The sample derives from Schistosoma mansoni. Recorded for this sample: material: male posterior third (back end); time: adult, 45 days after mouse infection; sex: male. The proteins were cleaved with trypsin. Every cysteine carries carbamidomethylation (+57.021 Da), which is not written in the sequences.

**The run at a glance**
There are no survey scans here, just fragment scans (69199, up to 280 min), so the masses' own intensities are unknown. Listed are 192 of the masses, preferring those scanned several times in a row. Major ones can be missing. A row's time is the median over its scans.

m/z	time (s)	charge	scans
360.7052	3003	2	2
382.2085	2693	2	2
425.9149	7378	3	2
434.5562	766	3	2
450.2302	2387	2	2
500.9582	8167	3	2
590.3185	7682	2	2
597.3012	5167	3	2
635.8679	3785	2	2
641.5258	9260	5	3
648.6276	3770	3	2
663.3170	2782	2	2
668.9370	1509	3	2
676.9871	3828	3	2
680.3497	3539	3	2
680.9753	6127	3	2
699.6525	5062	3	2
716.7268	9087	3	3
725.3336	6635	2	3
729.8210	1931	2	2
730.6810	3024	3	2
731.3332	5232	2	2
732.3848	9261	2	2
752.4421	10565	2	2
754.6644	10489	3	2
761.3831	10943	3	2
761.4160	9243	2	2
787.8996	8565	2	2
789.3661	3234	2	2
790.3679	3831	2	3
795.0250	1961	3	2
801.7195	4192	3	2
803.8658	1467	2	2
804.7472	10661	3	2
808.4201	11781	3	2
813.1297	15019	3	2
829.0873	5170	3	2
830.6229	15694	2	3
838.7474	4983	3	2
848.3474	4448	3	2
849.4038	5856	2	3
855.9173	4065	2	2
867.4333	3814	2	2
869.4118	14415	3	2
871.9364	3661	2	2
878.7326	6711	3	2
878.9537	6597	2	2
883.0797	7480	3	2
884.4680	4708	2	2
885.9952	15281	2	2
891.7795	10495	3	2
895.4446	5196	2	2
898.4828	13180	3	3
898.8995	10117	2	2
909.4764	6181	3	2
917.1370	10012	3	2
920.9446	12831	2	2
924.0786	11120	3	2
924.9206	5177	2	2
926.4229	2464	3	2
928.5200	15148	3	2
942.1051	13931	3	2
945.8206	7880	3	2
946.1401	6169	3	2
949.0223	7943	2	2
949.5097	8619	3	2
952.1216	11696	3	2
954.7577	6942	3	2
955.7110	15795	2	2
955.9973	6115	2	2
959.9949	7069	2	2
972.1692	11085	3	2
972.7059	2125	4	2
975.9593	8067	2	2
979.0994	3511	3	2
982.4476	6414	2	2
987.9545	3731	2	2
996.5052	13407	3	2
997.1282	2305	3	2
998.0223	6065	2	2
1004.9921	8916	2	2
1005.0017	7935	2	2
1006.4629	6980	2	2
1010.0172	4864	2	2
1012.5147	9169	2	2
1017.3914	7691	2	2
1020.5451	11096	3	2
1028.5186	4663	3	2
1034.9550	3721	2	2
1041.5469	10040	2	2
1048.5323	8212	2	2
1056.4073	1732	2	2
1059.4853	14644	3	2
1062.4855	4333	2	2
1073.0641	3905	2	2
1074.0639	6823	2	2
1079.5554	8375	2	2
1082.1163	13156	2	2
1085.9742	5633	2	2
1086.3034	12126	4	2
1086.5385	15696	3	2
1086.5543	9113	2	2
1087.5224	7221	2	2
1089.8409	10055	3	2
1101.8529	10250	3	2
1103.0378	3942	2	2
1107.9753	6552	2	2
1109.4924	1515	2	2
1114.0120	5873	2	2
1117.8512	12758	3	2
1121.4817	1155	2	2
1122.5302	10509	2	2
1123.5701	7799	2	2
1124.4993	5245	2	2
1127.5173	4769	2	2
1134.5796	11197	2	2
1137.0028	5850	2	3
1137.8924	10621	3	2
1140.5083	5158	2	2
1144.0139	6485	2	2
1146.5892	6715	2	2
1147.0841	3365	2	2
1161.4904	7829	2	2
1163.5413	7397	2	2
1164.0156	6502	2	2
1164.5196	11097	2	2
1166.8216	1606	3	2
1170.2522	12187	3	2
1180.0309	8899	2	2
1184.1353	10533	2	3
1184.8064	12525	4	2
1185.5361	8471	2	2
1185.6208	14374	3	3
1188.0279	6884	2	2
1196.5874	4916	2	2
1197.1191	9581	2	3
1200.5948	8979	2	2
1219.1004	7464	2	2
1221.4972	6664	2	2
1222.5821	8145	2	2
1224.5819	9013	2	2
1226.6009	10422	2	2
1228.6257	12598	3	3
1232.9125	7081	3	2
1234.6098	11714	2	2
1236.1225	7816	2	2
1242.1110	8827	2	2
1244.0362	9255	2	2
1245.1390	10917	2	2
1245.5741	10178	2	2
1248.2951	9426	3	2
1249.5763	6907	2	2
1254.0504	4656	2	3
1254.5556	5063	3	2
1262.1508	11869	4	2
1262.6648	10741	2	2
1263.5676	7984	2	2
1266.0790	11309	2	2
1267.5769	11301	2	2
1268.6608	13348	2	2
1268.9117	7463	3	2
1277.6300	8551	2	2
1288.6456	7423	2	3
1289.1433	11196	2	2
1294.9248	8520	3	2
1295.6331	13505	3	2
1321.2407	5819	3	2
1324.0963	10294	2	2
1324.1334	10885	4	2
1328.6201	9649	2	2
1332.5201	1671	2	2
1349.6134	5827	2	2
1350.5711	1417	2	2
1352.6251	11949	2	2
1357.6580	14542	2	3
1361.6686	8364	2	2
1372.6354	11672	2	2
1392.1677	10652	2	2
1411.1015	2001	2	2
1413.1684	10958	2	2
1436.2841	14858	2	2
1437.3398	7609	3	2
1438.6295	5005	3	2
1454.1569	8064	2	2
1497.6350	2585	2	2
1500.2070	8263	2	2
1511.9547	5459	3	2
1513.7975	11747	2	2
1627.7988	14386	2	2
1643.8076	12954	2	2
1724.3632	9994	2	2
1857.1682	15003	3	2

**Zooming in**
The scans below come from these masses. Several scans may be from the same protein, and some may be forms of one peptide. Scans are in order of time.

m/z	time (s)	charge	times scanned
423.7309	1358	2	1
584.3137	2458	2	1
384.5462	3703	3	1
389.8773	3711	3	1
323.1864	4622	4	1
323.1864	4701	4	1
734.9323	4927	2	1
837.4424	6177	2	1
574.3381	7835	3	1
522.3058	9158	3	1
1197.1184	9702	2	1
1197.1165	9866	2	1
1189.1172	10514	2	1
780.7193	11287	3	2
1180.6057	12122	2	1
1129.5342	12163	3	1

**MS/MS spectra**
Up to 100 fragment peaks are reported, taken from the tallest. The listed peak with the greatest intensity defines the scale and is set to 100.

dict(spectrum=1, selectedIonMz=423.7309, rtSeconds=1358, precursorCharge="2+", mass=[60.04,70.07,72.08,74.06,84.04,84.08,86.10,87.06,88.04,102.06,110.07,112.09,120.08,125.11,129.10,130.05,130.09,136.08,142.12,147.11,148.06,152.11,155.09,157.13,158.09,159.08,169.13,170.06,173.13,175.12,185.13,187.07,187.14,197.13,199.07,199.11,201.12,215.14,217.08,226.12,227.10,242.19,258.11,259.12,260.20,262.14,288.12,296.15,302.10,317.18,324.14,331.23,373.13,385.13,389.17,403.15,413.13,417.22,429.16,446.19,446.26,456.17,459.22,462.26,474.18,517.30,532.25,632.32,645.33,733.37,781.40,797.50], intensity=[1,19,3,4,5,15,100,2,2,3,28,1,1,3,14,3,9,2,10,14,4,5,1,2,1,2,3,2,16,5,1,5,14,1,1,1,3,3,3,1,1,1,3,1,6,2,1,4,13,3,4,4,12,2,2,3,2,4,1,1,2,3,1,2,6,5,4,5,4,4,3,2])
Marked peaks: 74.06: imm T, 84.08: imm K-NH3, 86.10: imm L/I, 88.04: imm D, 129.10: y1-H2O, 130.09: y1-NH3, 147.11: y1, 187.14: a2, 197.13: b2-H2O, 215.14: b2, 242.19: y2-H2O, 258.11: int. ADA, 260.20: y2, 288.12: int. TDA, 302.10: int. DAD, 331.23: y3, 373.13: int. DADA, 403.15: int. TDAD, 446.26: y4, 517.30: y5, 632.32: y6, 733.37: y7
Best candidate: LTDADAIK - almost certain, 99%
Source protein: ATP synthase subunit alpha (G4VLJ0)

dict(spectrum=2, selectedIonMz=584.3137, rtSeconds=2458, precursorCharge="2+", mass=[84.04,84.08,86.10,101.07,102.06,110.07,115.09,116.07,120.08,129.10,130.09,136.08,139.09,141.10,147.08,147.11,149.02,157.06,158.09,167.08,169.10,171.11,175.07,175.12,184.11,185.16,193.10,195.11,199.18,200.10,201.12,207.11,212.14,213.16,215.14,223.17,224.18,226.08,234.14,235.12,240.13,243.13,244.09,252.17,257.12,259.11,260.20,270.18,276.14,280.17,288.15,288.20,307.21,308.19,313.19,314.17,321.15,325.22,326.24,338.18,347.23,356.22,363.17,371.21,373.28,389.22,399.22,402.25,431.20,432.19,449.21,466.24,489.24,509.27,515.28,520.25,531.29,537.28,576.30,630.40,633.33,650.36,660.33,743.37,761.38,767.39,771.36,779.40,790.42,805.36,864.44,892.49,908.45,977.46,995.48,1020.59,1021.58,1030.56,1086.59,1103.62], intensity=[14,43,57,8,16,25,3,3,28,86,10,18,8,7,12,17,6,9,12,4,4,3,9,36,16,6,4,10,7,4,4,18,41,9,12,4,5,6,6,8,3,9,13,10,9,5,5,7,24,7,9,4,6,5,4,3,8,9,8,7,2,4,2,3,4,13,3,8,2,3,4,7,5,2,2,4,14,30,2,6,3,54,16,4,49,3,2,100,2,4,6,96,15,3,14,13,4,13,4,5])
Marked peaks: 84.04: imm E-H2O, 84.08: imm K-NH3, 86.10: imm L/I, 101.07: imm Q, 102.06: imm E, 136.08: imm Y, 158.09: y1-NH3, 175.12: y1, 200.10: int. AQ, 212.14: b2-CH4SO, 215.14: int. LE-CO, 243.13: int. LE, 259.11: b2-NH3, 276.14: b2, 313.19: int. LAQ, 314.17: int. ELA, 321.15: y2-NH3, 325.22: b3-CH4SO, 338.18: y2, 356.22: int. LEL, 363.17: int. AQY, 371.21: b3-H2O, 389.22: b3, 449.21: y3-NH3, 466.24: y3, 520.25: y4-NH3, 537.28: y4, 633.33: y5-NH3, 650.36: y5, 779.40: y6, 892.49: y7, 1020.59: y8
Best candidate: M(+15.99)KLELAQYR - almost certain, 99%
Source protein: ATP synthase subunit alpha (G4VLJ0)
Further peaks fit a co-eluting peptide: SSSFTEENLR, charge 2, m/z 585.28; its peaks: 175.07: b2, 288.20: y2, 402.25: y3, 531.29: y4, 660.33: y5, 761.38: y6, 908.45: y7, 995.48: y8

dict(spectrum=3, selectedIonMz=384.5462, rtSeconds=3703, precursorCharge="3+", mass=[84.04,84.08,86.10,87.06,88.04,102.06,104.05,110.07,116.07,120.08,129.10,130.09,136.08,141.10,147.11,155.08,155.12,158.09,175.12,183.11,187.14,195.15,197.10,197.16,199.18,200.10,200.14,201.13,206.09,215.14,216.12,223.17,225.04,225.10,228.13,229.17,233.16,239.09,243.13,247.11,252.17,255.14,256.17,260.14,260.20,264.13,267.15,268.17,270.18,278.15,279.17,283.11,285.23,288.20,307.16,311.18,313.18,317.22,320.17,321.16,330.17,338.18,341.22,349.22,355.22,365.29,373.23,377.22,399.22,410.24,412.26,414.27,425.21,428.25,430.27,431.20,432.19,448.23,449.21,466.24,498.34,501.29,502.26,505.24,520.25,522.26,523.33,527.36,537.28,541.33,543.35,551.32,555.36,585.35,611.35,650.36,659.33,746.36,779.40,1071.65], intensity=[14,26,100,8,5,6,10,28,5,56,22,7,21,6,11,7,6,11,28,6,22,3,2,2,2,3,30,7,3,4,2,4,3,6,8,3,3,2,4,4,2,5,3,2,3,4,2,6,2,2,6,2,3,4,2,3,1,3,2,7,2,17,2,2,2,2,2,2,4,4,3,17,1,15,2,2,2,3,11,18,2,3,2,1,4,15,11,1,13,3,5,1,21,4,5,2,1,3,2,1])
Against scan 2, the neutral mass is about 16.00 Da lighter. Shared peaks include that scan's y1, y2, y3, y4, y5 and y6. Shifted by that mass: that scan's b2 to 260.14, b3 to 373.23.
Marked peaks: 84.04: imm E-H2O, 84.08: imm K-NH3, 86.10: imm L/I, 102.06: imm E, 104.05: imm M, 136.08: imm Y, 158.09: y1-NH3, 175.12: y1, 260.14: b2, 313.18: int. LAQ, 320.17: y2-H2O, 321.16: y2-NH3, 338.18: y2, 355.22: b3-H2O, 373.23: b3, 448.23: y3-H2O, 449.21: y3-NH3, 466.24: y3, 502.26: b4, 520.25: y4-NH3, 537.28: y4, 650.36: y5, 779.40: y6
Best candidate: MKLELAQYR - almost certain, 99%
Source protein: ATP synthase subunit alpha (G4VLJ0)

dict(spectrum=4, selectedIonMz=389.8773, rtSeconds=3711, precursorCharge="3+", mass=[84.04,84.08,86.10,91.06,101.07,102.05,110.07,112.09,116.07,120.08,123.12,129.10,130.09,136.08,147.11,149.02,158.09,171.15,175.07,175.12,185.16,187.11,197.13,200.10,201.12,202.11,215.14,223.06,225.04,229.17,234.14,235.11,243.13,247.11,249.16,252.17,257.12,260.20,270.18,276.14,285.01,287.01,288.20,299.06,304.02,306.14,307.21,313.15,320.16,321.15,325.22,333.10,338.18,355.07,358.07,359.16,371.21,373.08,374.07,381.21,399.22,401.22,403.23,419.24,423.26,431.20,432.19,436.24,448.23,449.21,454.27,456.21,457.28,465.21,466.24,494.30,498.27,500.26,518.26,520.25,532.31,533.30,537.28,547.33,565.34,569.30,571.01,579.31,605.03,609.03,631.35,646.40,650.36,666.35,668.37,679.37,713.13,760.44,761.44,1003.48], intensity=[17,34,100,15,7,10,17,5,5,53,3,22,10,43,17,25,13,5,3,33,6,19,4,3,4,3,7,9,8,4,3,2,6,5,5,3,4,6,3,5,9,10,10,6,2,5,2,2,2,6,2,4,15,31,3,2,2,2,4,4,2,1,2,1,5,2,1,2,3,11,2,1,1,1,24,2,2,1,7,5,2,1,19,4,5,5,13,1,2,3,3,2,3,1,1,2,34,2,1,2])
Same neutral mass as scan 2, in a different charge state, but 21 min later. Recurring here: that scan's b2, y1, y2, y3, y4 and y5.
Marked peaks: 84.04: imm E-H2O, 84.08: imm K-NH3, 86.10: imm L/I, 101.07: imm Q, 102.05: imm E, 112.09: imm R-NH3, 136.08: imm Y, 158.09: y1-NH3, 175.12: y1, 276.14: b2, 321.15: y2-NH3, 325.22: b3-CH4SO, 338.18: y2, 371.21: b3-H2O, 448.23: y3-H2O, 449.21: y3-NH3, 454.27: b4-CH4SO, 466.24: y3, 500.26: b4-H2O, 518.26: b4, 520.25: y4-NH3, 537.28: y4, 631.35: b5, 650.36: y5
Best candidate: M(+15.99)KLELAQYR - almost certain, 99%
Source protein: ATP synthase subunit alpha (G4VLJ0)

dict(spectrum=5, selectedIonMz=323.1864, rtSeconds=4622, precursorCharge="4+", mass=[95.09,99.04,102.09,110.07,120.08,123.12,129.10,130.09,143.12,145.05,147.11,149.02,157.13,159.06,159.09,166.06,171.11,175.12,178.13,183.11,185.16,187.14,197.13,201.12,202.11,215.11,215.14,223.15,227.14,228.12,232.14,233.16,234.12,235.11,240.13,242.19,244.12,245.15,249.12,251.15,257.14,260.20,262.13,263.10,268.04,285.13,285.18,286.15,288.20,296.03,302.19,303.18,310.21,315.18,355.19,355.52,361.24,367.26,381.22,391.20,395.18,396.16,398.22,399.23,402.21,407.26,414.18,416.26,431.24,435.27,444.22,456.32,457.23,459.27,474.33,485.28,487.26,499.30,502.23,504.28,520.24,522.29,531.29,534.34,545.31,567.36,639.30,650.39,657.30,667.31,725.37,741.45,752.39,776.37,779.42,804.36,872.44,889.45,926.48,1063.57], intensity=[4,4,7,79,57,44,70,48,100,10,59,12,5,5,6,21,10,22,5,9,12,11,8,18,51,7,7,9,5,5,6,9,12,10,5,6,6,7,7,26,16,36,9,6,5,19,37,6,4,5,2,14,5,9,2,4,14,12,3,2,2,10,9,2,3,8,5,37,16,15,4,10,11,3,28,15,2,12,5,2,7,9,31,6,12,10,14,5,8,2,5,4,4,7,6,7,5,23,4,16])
Marked peaks: 110.07: imm H, 120.08: imm F, 129.10: y1-H2O, 130.09: y1-NH3, 147.11: y1, 242.19: y2-H2O, 260.20: y2, 355.19: y8(3+), 391.20: int. KDF, 396.16: int. HFE-H2O, 398.22: int. IHF, 407.26: y3, 414.18: int. HFE, 504.28: y4-H2O, 520.24: int. FEKD, 522.29: y4, 650.39: y5, 779.42: y6
Best candidate: IIHFEKDFLK - almost certain, 99%
Source protein: ATP synthase subunit alpha (G4VLJ0)

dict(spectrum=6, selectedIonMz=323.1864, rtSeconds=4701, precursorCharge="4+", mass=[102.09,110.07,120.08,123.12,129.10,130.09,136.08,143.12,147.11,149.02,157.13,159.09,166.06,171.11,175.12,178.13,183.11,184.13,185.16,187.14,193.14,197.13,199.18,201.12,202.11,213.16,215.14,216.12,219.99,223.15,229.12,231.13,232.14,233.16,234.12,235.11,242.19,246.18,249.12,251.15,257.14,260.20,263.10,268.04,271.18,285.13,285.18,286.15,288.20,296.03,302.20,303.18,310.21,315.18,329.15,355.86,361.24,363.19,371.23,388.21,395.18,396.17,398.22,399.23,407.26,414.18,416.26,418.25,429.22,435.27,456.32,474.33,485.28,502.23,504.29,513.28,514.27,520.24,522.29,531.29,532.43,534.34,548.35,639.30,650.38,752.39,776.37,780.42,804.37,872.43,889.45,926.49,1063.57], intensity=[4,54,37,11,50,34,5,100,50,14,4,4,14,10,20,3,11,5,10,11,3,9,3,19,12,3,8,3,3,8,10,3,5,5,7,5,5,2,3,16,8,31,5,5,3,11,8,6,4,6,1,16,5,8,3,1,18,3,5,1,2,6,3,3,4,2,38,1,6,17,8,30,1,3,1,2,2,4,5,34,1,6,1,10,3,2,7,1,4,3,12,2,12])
Same precursor as scan 5. Recurring here: that scan's y1, y2, y3, y4 and y5.
Marked peaks: 110.07: imm H, 120.08: imm F, 129.10: y1-H2O, 130.09: y1-NH3, 147.11: y1, 199.18: a2, 242.19: y2-H2O, 260.20: y2, 396.17: int. HFE-H2O, 398.22: int. IHF, 407.26: y3, 414.18: int. HFE, 504.29: y4-H2O, 520.24: int. FEKD, 522.29: y4, 650.38: y5, 926.49: y7, 1063.57: y8
Best candidate: IIHFEKDFLK - almost certain, 99%
Source protein: ATP synthase subunit alpha (G4VLJ0)

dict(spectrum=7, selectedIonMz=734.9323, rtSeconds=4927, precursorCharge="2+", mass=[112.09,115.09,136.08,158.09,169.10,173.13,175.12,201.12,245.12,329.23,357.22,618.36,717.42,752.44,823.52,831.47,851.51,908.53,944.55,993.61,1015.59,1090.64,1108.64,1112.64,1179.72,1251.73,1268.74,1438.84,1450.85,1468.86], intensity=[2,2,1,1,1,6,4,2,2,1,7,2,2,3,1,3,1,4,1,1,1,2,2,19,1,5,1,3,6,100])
Marked peaks: 112.09: imm R-NH3, 158.09: y1-NH3, 173.13: a2, 175.12: y1, 201.12: b2, 245.12: y2-NH3, 329.23: a3, 357.22: b3, 618.36: y6, 717.42: y7, 752.44: b7, 823.52: a8, 831.47: y8, 851.51: b8, 908.53: b9, 944.55: y9, 1015.59: y10, 1090.64: b11-H2O, 1108.64: b11, 1112.64: y11, 1251.73: y12-NH3, 1268.74: y12, 1468.86: precursor
Best candidate: SIRPAINVGLSVSR - almost certain, 99%
Source protein: ATP synthase subunit alpha (G4VLJ0)

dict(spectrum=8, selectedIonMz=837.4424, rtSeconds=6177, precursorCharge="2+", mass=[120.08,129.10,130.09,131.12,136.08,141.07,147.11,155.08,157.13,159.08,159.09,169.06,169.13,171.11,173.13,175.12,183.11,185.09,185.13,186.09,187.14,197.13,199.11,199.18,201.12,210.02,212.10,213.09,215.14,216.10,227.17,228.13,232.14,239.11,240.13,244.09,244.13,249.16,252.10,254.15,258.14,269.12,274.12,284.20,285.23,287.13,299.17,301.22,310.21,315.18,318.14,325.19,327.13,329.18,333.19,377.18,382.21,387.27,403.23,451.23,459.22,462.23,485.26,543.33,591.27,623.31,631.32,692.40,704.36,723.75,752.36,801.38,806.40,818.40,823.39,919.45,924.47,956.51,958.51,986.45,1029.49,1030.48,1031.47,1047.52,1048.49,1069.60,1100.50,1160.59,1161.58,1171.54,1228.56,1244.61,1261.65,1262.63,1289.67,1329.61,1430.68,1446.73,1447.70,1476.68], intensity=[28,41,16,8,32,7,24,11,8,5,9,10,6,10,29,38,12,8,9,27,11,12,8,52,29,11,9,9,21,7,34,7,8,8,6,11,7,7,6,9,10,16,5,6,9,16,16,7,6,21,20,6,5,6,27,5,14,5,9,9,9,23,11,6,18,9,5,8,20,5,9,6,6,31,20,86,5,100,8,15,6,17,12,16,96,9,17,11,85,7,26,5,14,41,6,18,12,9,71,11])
Marked peaks: 141.07: int. TG-H2O, 159.08: int. TG, 171.11: int. LG, 175.12: y1, 186.09: int. GQ, 187.14: int. TL-CO, 197.13: int. TL-H2O, 199.18: a2, 215.14: int. TL, 216.10: int. TN, 227.17: b2, 228.13: int. NL, 232.14: y2, 269.12: int. GQT-H2O, 284.20: b3, 287.13: int. GQT, 299.17: int. LGQ, 315.18: y3-H2O, 329.18: int. TNL, 333.19: y3, 462.23: y4, 591.27: y5, 704.36: y6, 801.38: y7-NH3, 818.40: y7, 919.45: y8, 1030.48: y9-H2O, 1031.47: y9-NH3, 1048.49: y9, 1161.58: y10, 1244.61: y11-H2O, 1262.63: y11, 1430.68: y13-NH3, 1447.70: y13
Best candidate: ILGQTLQ(+0.98)TNLEETGR - more likely than not, 80%; else ILGQ(+0.98)TLQTNLEETGR - less likely, 15%
Positional isomers that this scan does not fully resolve.
Source protein: ATP synthase subunit alpha (G4VLJ0)

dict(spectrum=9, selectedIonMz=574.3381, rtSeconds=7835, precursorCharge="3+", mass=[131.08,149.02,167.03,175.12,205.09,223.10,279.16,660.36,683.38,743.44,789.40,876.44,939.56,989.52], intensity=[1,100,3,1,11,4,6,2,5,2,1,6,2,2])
Marked peaks: 175.12: y1, 683.38: b7, 743.44: y7, 939.56: y9
Best candidate: RAGAIVDVPVGVELLGR - highly likely, 90%
Source protein: ATP synthase subunit alpha (G4VLJ0)

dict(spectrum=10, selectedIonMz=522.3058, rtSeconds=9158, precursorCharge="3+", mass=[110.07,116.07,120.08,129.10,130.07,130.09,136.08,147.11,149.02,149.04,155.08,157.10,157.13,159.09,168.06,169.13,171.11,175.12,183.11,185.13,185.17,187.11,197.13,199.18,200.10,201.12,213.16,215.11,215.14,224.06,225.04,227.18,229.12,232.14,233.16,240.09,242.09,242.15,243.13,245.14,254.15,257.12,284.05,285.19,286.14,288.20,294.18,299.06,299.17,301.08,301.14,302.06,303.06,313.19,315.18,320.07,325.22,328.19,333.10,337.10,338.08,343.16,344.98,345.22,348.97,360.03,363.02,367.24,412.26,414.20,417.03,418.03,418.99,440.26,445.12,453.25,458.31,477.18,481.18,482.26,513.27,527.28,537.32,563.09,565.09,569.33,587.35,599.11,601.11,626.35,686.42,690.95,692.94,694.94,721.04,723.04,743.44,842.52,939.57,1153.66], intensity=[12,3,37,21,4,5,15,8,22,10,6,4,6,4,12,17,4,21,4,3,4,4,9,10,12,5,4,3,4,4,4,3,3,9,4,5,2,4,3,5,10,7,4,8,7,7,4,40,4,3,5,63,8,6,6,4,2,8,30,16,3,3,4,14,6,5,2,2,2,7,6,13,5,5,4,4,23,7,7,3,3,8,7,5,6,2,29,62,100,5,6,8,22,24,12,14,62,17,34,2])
Relative to scan 9, this peptide measures about 156.10 Da lighter. Shared peaks include scan 9's y1, y7 and y9. Shifted by that mass: that scan's b7 to 527.28 (b6 here).
Marked peaks: 175.12: y1, 200.10: b3, 215.11: y2-NH3, 232.14: y2, 242.15: int. GAI, 254.15: int. PVG, 285.19: a4, 286.14: int. GVE, 294.18: y5(2+), 313.19: b4, 345.22: y3, 412.26: b5, 458.31: y4, 482.26: int. PVGVE, 527.28: b6, 569.33: y5-H2O, 587.35: y5, 626.35: b7, 686.42: y6, 743.44: y7, 842.52: y8, 939.57: y9, 1153.66: y11
Best candidate: AGAIVDVPVGVELLGR - almost certain, 99%
Source protein: ATP synthase subunit alpha (G4VLJ0)

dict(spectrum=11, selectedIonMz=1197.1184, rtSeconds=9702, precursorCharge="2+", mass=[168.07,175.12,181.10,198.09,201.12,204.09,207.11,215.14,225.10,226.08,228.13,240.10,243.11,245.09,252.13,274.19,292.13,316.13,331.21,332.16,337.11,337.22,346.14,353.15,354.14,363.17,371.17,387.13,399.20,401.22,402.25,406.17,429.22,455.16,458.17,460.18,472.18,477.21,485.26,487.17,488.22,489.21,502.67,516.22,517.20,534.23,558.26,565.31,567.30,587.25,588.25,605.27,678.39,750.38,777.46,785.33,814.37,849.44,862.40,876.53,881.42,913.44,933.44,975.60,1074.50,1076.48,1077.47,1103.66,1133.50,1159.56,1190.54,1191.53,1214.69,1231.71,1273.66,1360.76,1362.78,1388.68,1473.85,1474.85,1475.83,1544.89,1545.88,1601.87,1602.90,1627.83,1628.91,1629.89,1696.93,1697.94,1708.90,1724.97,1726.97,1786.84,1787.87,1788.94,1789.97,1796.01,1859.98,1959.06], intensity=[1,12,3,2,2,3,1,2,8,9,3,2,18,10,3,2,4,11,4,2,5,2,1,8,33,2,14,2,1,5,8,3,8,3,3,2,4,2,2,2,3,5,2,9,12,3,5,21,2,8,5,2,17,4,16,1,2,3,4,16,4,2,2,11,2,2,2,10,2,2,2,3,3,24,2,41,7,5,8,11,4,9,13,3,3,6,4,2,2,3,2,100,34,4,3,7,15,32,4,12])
Marked peaks: 175.12: y1, 225.10: b2-H2O, 226.08: b2-NH3, 228.13: int. QV, 243.11: b2, 245.09: int. PM(+15.99), 274.19: y2, 292.13: int. QY, 316.13: int. APM(+15.99), 331.21: y3, 332.16: int. YAP, 353.15: b3-H2O, 354.14: b3-NH3, 363.17: int. QYA, 371.17: b3, 402.25: y4, 406.17: int. NQY, 429.22: int. PM(+15.99)AI, 477.21: int. NQYA, 516.22: b4-H2O, 517.20: b4-NH3, 534.23: b4, 558.26: int. PM(+15.99)AIE, 565.31: y5, 587.25: b5-H2O, 588.25: b5-NH3, 605.27: b5, 678.39: y6, 777.46: y7, 876.53: y8, 975.60: y9, 1103.66: y10, 1214.69: y11-NH3, 1231.71: y11, 1360.76: y12, 1473.85: y13, 1474.85: y13+i, 1544.89: y14, 1545.88: y14+i, 1724.97: y16-CH4SO, 1788.94: y16, 1796.01: y17-CH4SO, 1859.98: y17, 1959.06: y18-CH4SO
Best candidate: QNQYAPM(+15.99)AIEQQVVVIYAGVR - almost certain, 99%
Source protein: ATP synthase subunit alpha (G4VLJ0)

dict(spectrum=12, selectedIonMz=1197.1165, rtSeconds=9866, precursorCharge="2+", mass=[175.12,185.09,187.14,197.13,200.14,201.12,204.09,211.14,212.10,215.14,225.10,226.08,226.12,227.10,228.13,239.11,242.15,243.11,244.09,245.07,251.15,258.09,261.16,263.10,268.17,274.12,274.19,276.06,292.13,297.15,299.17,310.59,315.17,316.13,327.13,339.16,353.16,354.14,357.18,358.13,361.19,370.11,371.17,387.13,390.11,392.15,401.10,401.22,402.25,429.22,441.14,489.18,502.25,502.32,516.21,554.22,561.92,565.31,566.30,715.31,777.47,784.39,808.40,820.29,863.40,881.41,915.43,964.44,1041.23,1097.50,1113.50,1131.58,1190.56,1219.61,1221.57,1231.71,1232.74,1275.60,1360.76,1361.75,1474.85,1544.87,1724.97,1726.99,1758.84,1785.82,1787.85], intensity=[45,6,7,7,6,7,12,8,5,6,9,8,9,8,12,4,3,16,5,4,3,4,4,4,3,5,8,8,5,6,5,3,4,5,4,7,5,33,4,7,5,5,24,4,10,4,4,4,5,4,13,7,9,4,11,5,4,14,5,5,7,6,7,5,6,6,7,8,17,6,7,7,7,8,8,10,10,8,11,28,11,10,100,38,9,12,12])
Same precursor as scan 11, but 3 min later. The peaks in common include that scan's y1, y2, y4, y5, y7, y11, y12 and y14.
Marked peaks: 175.12: y1, 225.10: b2-H2O, 226.08: b2-NH3, 228.13: int. AGV, 243.11: b2, 274.19: y2, 292.13: int. YAG, 316.13: int. APM(+15.99), 353.16: b3-H2O, 354.14: b3-NH3, 371.17: b3, 402.25: y4, 429.22: int. PM(+15.99)AI, 516.21: b4-H2O, 565.31: y5, 777.47: y7, 1231.71: y11, 1360.76: y12, 1544.87: y14, 1724.97: y16-CH4SO
Best candidate: QNQYAPM(+15.99)AIEQQVVVIYAGVR - almost certain, 99%
Source protein: ATP synthase subunit alpha (G4VLJ0)

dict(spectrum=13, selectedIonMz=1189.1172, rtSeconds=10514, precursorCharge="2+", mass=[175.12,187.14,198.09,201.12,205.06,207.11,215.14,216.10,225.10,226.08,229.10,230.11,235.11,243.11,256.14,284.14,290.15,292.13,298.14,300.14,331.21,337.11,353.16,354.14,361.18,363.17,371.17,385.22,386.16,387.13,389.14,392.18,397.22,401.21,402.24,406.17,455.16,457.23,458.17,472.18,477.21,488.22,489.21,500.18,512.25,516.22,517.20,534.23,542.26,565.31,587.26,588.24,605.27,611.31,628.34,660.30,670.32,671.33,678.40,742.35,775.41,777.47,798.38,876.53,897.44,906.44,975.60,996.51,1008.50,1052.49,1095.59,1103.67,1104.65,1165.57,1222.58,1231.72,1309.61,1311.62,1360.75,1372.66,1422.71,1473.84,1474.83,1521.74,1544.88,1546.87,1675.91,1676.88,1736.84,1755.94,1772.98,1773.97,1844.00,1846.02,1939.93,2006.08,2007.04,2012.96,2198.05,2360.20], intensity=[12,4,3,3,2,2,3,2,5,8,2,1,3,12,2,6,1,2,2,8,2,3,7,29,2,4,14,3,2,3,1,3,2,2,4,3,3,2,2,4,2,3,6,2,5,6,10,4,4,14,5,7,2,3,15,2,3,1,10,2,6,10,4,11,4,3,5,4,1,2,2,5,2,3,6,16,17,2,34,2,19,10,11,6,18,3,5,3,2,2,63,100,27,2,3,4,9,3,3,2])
Relative to scan 12, the neutral mass is about 16.00 Da lighter. Shared peaks include scan 12's b3, y1, y4, y5, y7, y11, y12 and y14.
Marked peaks: 175.12: y1, 207.11: int. YA-CO, 225.10: b2-H2O, 226.08: b2-NH3, 229.10: int. PM, 235.11: int. YA, 243.11: b2, 292.13: int. QY, 300.14: int. APM, 331.21: y3, 353.16: b3-H2O, 354.14: b3-NH3, 363.17: int. QYA, 371.17: b3, 385.22: y4-NH3, 386.16: int. EQQ, 402.24: y4, 477.21: int. NQYA, 516.22: b4-H2O, 517.20: b4-NH3, 534.23: b4, 542.26: int. PMAIE, 565.31: y5, 587.26: b5-H2O, 588.24: b5-NH3, 605.27: b5, 678.40: y6, 777.47: y7, 876.53: y8, 975.60: y9, 1103.67: y10, 1231.72: y11, 1360.75: y12, 1473.84: y13, 1474.83: y13+i, 1544.88: y14, 1675.91: y15, 1755.94: y16-NH3, 1772.98: y16, 1844.00: y17, 2007.04: y18
Best candidate: QNQYAPMAIEQQVVVIYAGVR - almost certain, 99%
Source protein: ATP synthase subunit alpha (G4VLJ0)

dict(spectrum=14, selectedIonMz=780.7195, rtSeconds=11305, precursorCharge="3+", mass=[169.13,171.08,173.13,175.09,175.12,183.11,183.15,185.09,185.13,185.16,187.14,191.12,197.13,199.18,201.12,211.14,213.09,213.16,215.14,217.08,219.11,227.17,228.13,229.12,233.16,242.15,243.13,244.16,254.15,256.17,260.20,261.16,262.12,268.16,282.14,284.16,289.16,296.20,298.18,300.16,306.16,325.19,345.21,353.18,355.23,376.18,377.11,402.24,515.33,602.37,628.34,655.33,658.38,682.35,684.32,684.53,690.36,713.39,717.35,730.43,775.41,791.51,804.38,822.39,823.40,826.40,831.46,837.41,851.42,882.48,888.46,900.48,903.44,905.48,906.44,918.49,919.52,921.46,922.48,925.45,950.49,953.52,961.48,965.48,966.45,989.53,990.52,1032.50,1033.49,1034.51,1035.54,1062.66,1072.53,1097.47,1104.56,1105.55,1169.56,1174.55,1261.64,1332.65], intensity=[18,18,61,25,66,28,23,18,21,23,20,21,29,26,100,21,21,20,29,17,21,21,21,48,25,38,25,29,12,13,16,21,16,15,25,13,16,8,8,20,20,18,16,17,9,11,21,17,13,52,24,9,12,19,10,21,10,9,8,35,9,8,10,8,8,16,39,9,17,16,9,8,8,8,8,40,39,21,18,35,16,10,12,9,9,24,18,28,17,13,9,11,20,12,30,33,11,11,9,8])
Marked peaks: 175.12: y1, 201.12: a2, 229.12: b2, 242.15: int. VAA, 282.14: b3-H2O, 289.16: y2, 300.16: b3, 353.18: b4-H2O, 402.24: y3, 515.33: y4, 602.37: y5, 713.39: y6-NH3, 717.35: b7, 730.43: y6, 831.46: y7, 900.48: y8-H2O, 903.44: b9-H2O, 918.49: y8, 989.53: y9, 1104.56: y10, 1105.55: y10+i
Best candidate: EVAAFAQFGSDLDASTQSLLNR - almost certain, 99%
Source protein: ATP synthase subunit alpha (G4VLJ0)

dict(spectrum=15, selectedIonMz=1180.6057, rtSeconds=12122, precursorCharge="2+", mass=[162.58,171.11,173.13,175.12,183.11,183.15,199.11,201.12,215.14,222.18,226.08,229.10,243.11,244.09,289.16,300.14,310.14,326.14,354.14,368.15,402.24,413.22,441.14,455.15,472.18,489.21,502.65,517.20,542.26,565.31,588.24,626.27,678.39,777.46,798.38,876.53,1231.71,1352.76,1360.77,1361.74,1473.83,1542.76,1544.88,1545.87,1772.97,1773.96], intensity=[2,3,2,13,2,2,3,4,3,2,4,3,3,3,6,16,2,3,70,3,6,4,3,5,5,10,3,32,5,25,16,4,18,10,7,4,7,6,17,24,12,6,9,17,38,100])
Compared with scan 13, this peptide measures about 17.02 Da lighter. Shared peaks include that scan's y6, y7, y8, y11, y12, y13, y14 and y16. Shifted by that mass: that scan's b2 to 226.08, b3 to 354.14, b4 to 517.20, b5 to 588.24.
Marked peaks: 175.12: y1, 226.08: b2, 229.10: int. PM, 243.11: int. NQ, 300.14: int. APM, 326.14: a3, 354.14: b3, 402.24: y4, 413.22: int. PMAI, 489.21: a4, 517.20: b4, 565.31: y5, 588.24: b5, 678.39: y6, 777.46: y7, 876.53: y8, 1231.71: y11, 1360.77: y12, 1473.83: y13, 1544.88: y14, 1772.97: y16
Best candidate: (-17.03)-QNQYAPMAIEQQVVVIYAGVR - almost certain, 99%
Source protein: ATP synthase subunit alpha (G4VLJ0)

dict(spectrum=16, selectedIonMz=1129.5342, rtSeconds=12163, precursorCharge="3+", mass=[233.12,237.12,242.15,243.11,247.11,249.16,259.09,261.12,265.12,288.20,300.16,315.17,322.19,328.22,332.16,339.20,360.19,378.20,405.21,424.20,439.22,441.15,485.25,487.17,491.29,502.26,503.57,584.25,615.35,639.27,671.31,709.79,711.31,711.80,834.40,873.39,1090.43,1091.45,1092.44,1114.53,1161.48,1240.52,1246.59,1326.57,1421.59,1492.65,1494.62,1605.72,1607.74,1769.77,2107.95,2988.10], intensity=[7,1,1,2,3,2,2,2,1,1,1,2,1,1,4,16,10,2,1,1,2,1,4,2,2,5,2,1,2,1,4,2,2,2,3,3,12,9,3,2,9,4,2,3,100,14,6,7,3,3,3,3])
Marked peaks: 237.12: a2, 242.15: int. LQ, 247.11: b2-H2O, 261.12: int. PY, 265.12: b2, 322.19: y2, 328.22: int. TII, 332.16: int. APY, 360.19: b3-H2O, 378.20: b3, 405.21: int. LQY, 485.25: y3, 491.29: b4, 671.31: y5, 711.31: y12(2+), 873.39: y7, 1090.43: y9, 1161.48: y10, 1421.59: y12, 1492.65: y13, 1605.72: y14
Best candidate: YTIIVSATASDAAP(+15.99)LQYLAPYAGCAMGEYFR - highly likely, 90%
Source protein: ATP synthase subunit alpha (G4VLJ0)

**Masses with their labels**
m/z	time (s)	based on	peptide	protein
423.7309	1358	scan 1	LTDADAIK	ATP synthase subunit alpha (G4VLJ0)
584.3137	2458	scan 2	M(+15.99)KLELAQYR	ATP synthase subunit alpha (G4VLJ0)
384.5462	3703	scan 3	MKLELAQYR	ATP synthase subunit alpha (G4VLJ0)
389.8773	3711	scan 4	M(+15.99)KLELAQYR	ATP synthase subunit alpha (G4VLJ0)
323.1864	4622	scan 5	IIHFEKDFLK	ATP synthase subunit alpha (G4VLJ0)
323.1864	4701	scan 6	IIHFEKDFLK	ATP synthase subunit alpha (G4VLJ0)
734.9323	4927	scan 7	SIRPAINVGLSVSR	ATP synthase subunit alpha (G4VLJ0)
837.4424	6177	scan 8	ILGQTLQ(+0.98)TNLEETGR (site uncertain)	ATP synthase subunit alpha (G4VLJ0)
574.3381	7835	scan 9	RAGAIVDVPVGVELLGR	ATP synthase subunit alpha (G4VLJ0)
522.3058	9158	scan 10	AGAIVDVPVGVELLGR	ATP synthase subunit alpha (G4VLJ0)
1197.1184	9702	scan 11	QNQYAPM(+15.99)AIEQQVVVIYAGVR	ATP synthase subunit alpha (G4VLJ0)
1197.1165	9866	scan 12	QNQYAPM(+15.99)AIEQQVVVIYAGVR	ATP synthase subunit alpha (G4VLJ0)
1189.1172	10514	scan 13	QNQYAPMAIEQQVVVIYAGVR	ATP synthase subunit alpha (G4VLJ0)
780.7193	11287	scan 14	EVAAFAQFGSDLDASTQSLLNR	ATP synthase subunit alpha (G4VLJ0)
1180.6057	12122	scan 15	(-17.03)-QNQYAPMAIEQQVVVIYAGVR	ATP synthase subunit alpha (G4VLJ0)
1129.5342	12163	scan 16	YTIIVSATASDAAP(+15.99)LQYLAPYAGCAMGEYFR	ATP synthase subunit alpha (G4VLJ0)

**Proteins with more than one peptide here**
- Scans 1, 2, 3, 4, 5, 6, 7, 8, 9, 10, 11, 12, 13, 14, 15 and 16: 10 peptides of ATP synthase subunit alpha (G4VLJ0). These scans cover residues 51-65, 125-141, 255-293, 395-408, 425-455, 465-485 and 496-505 of its 547 residues.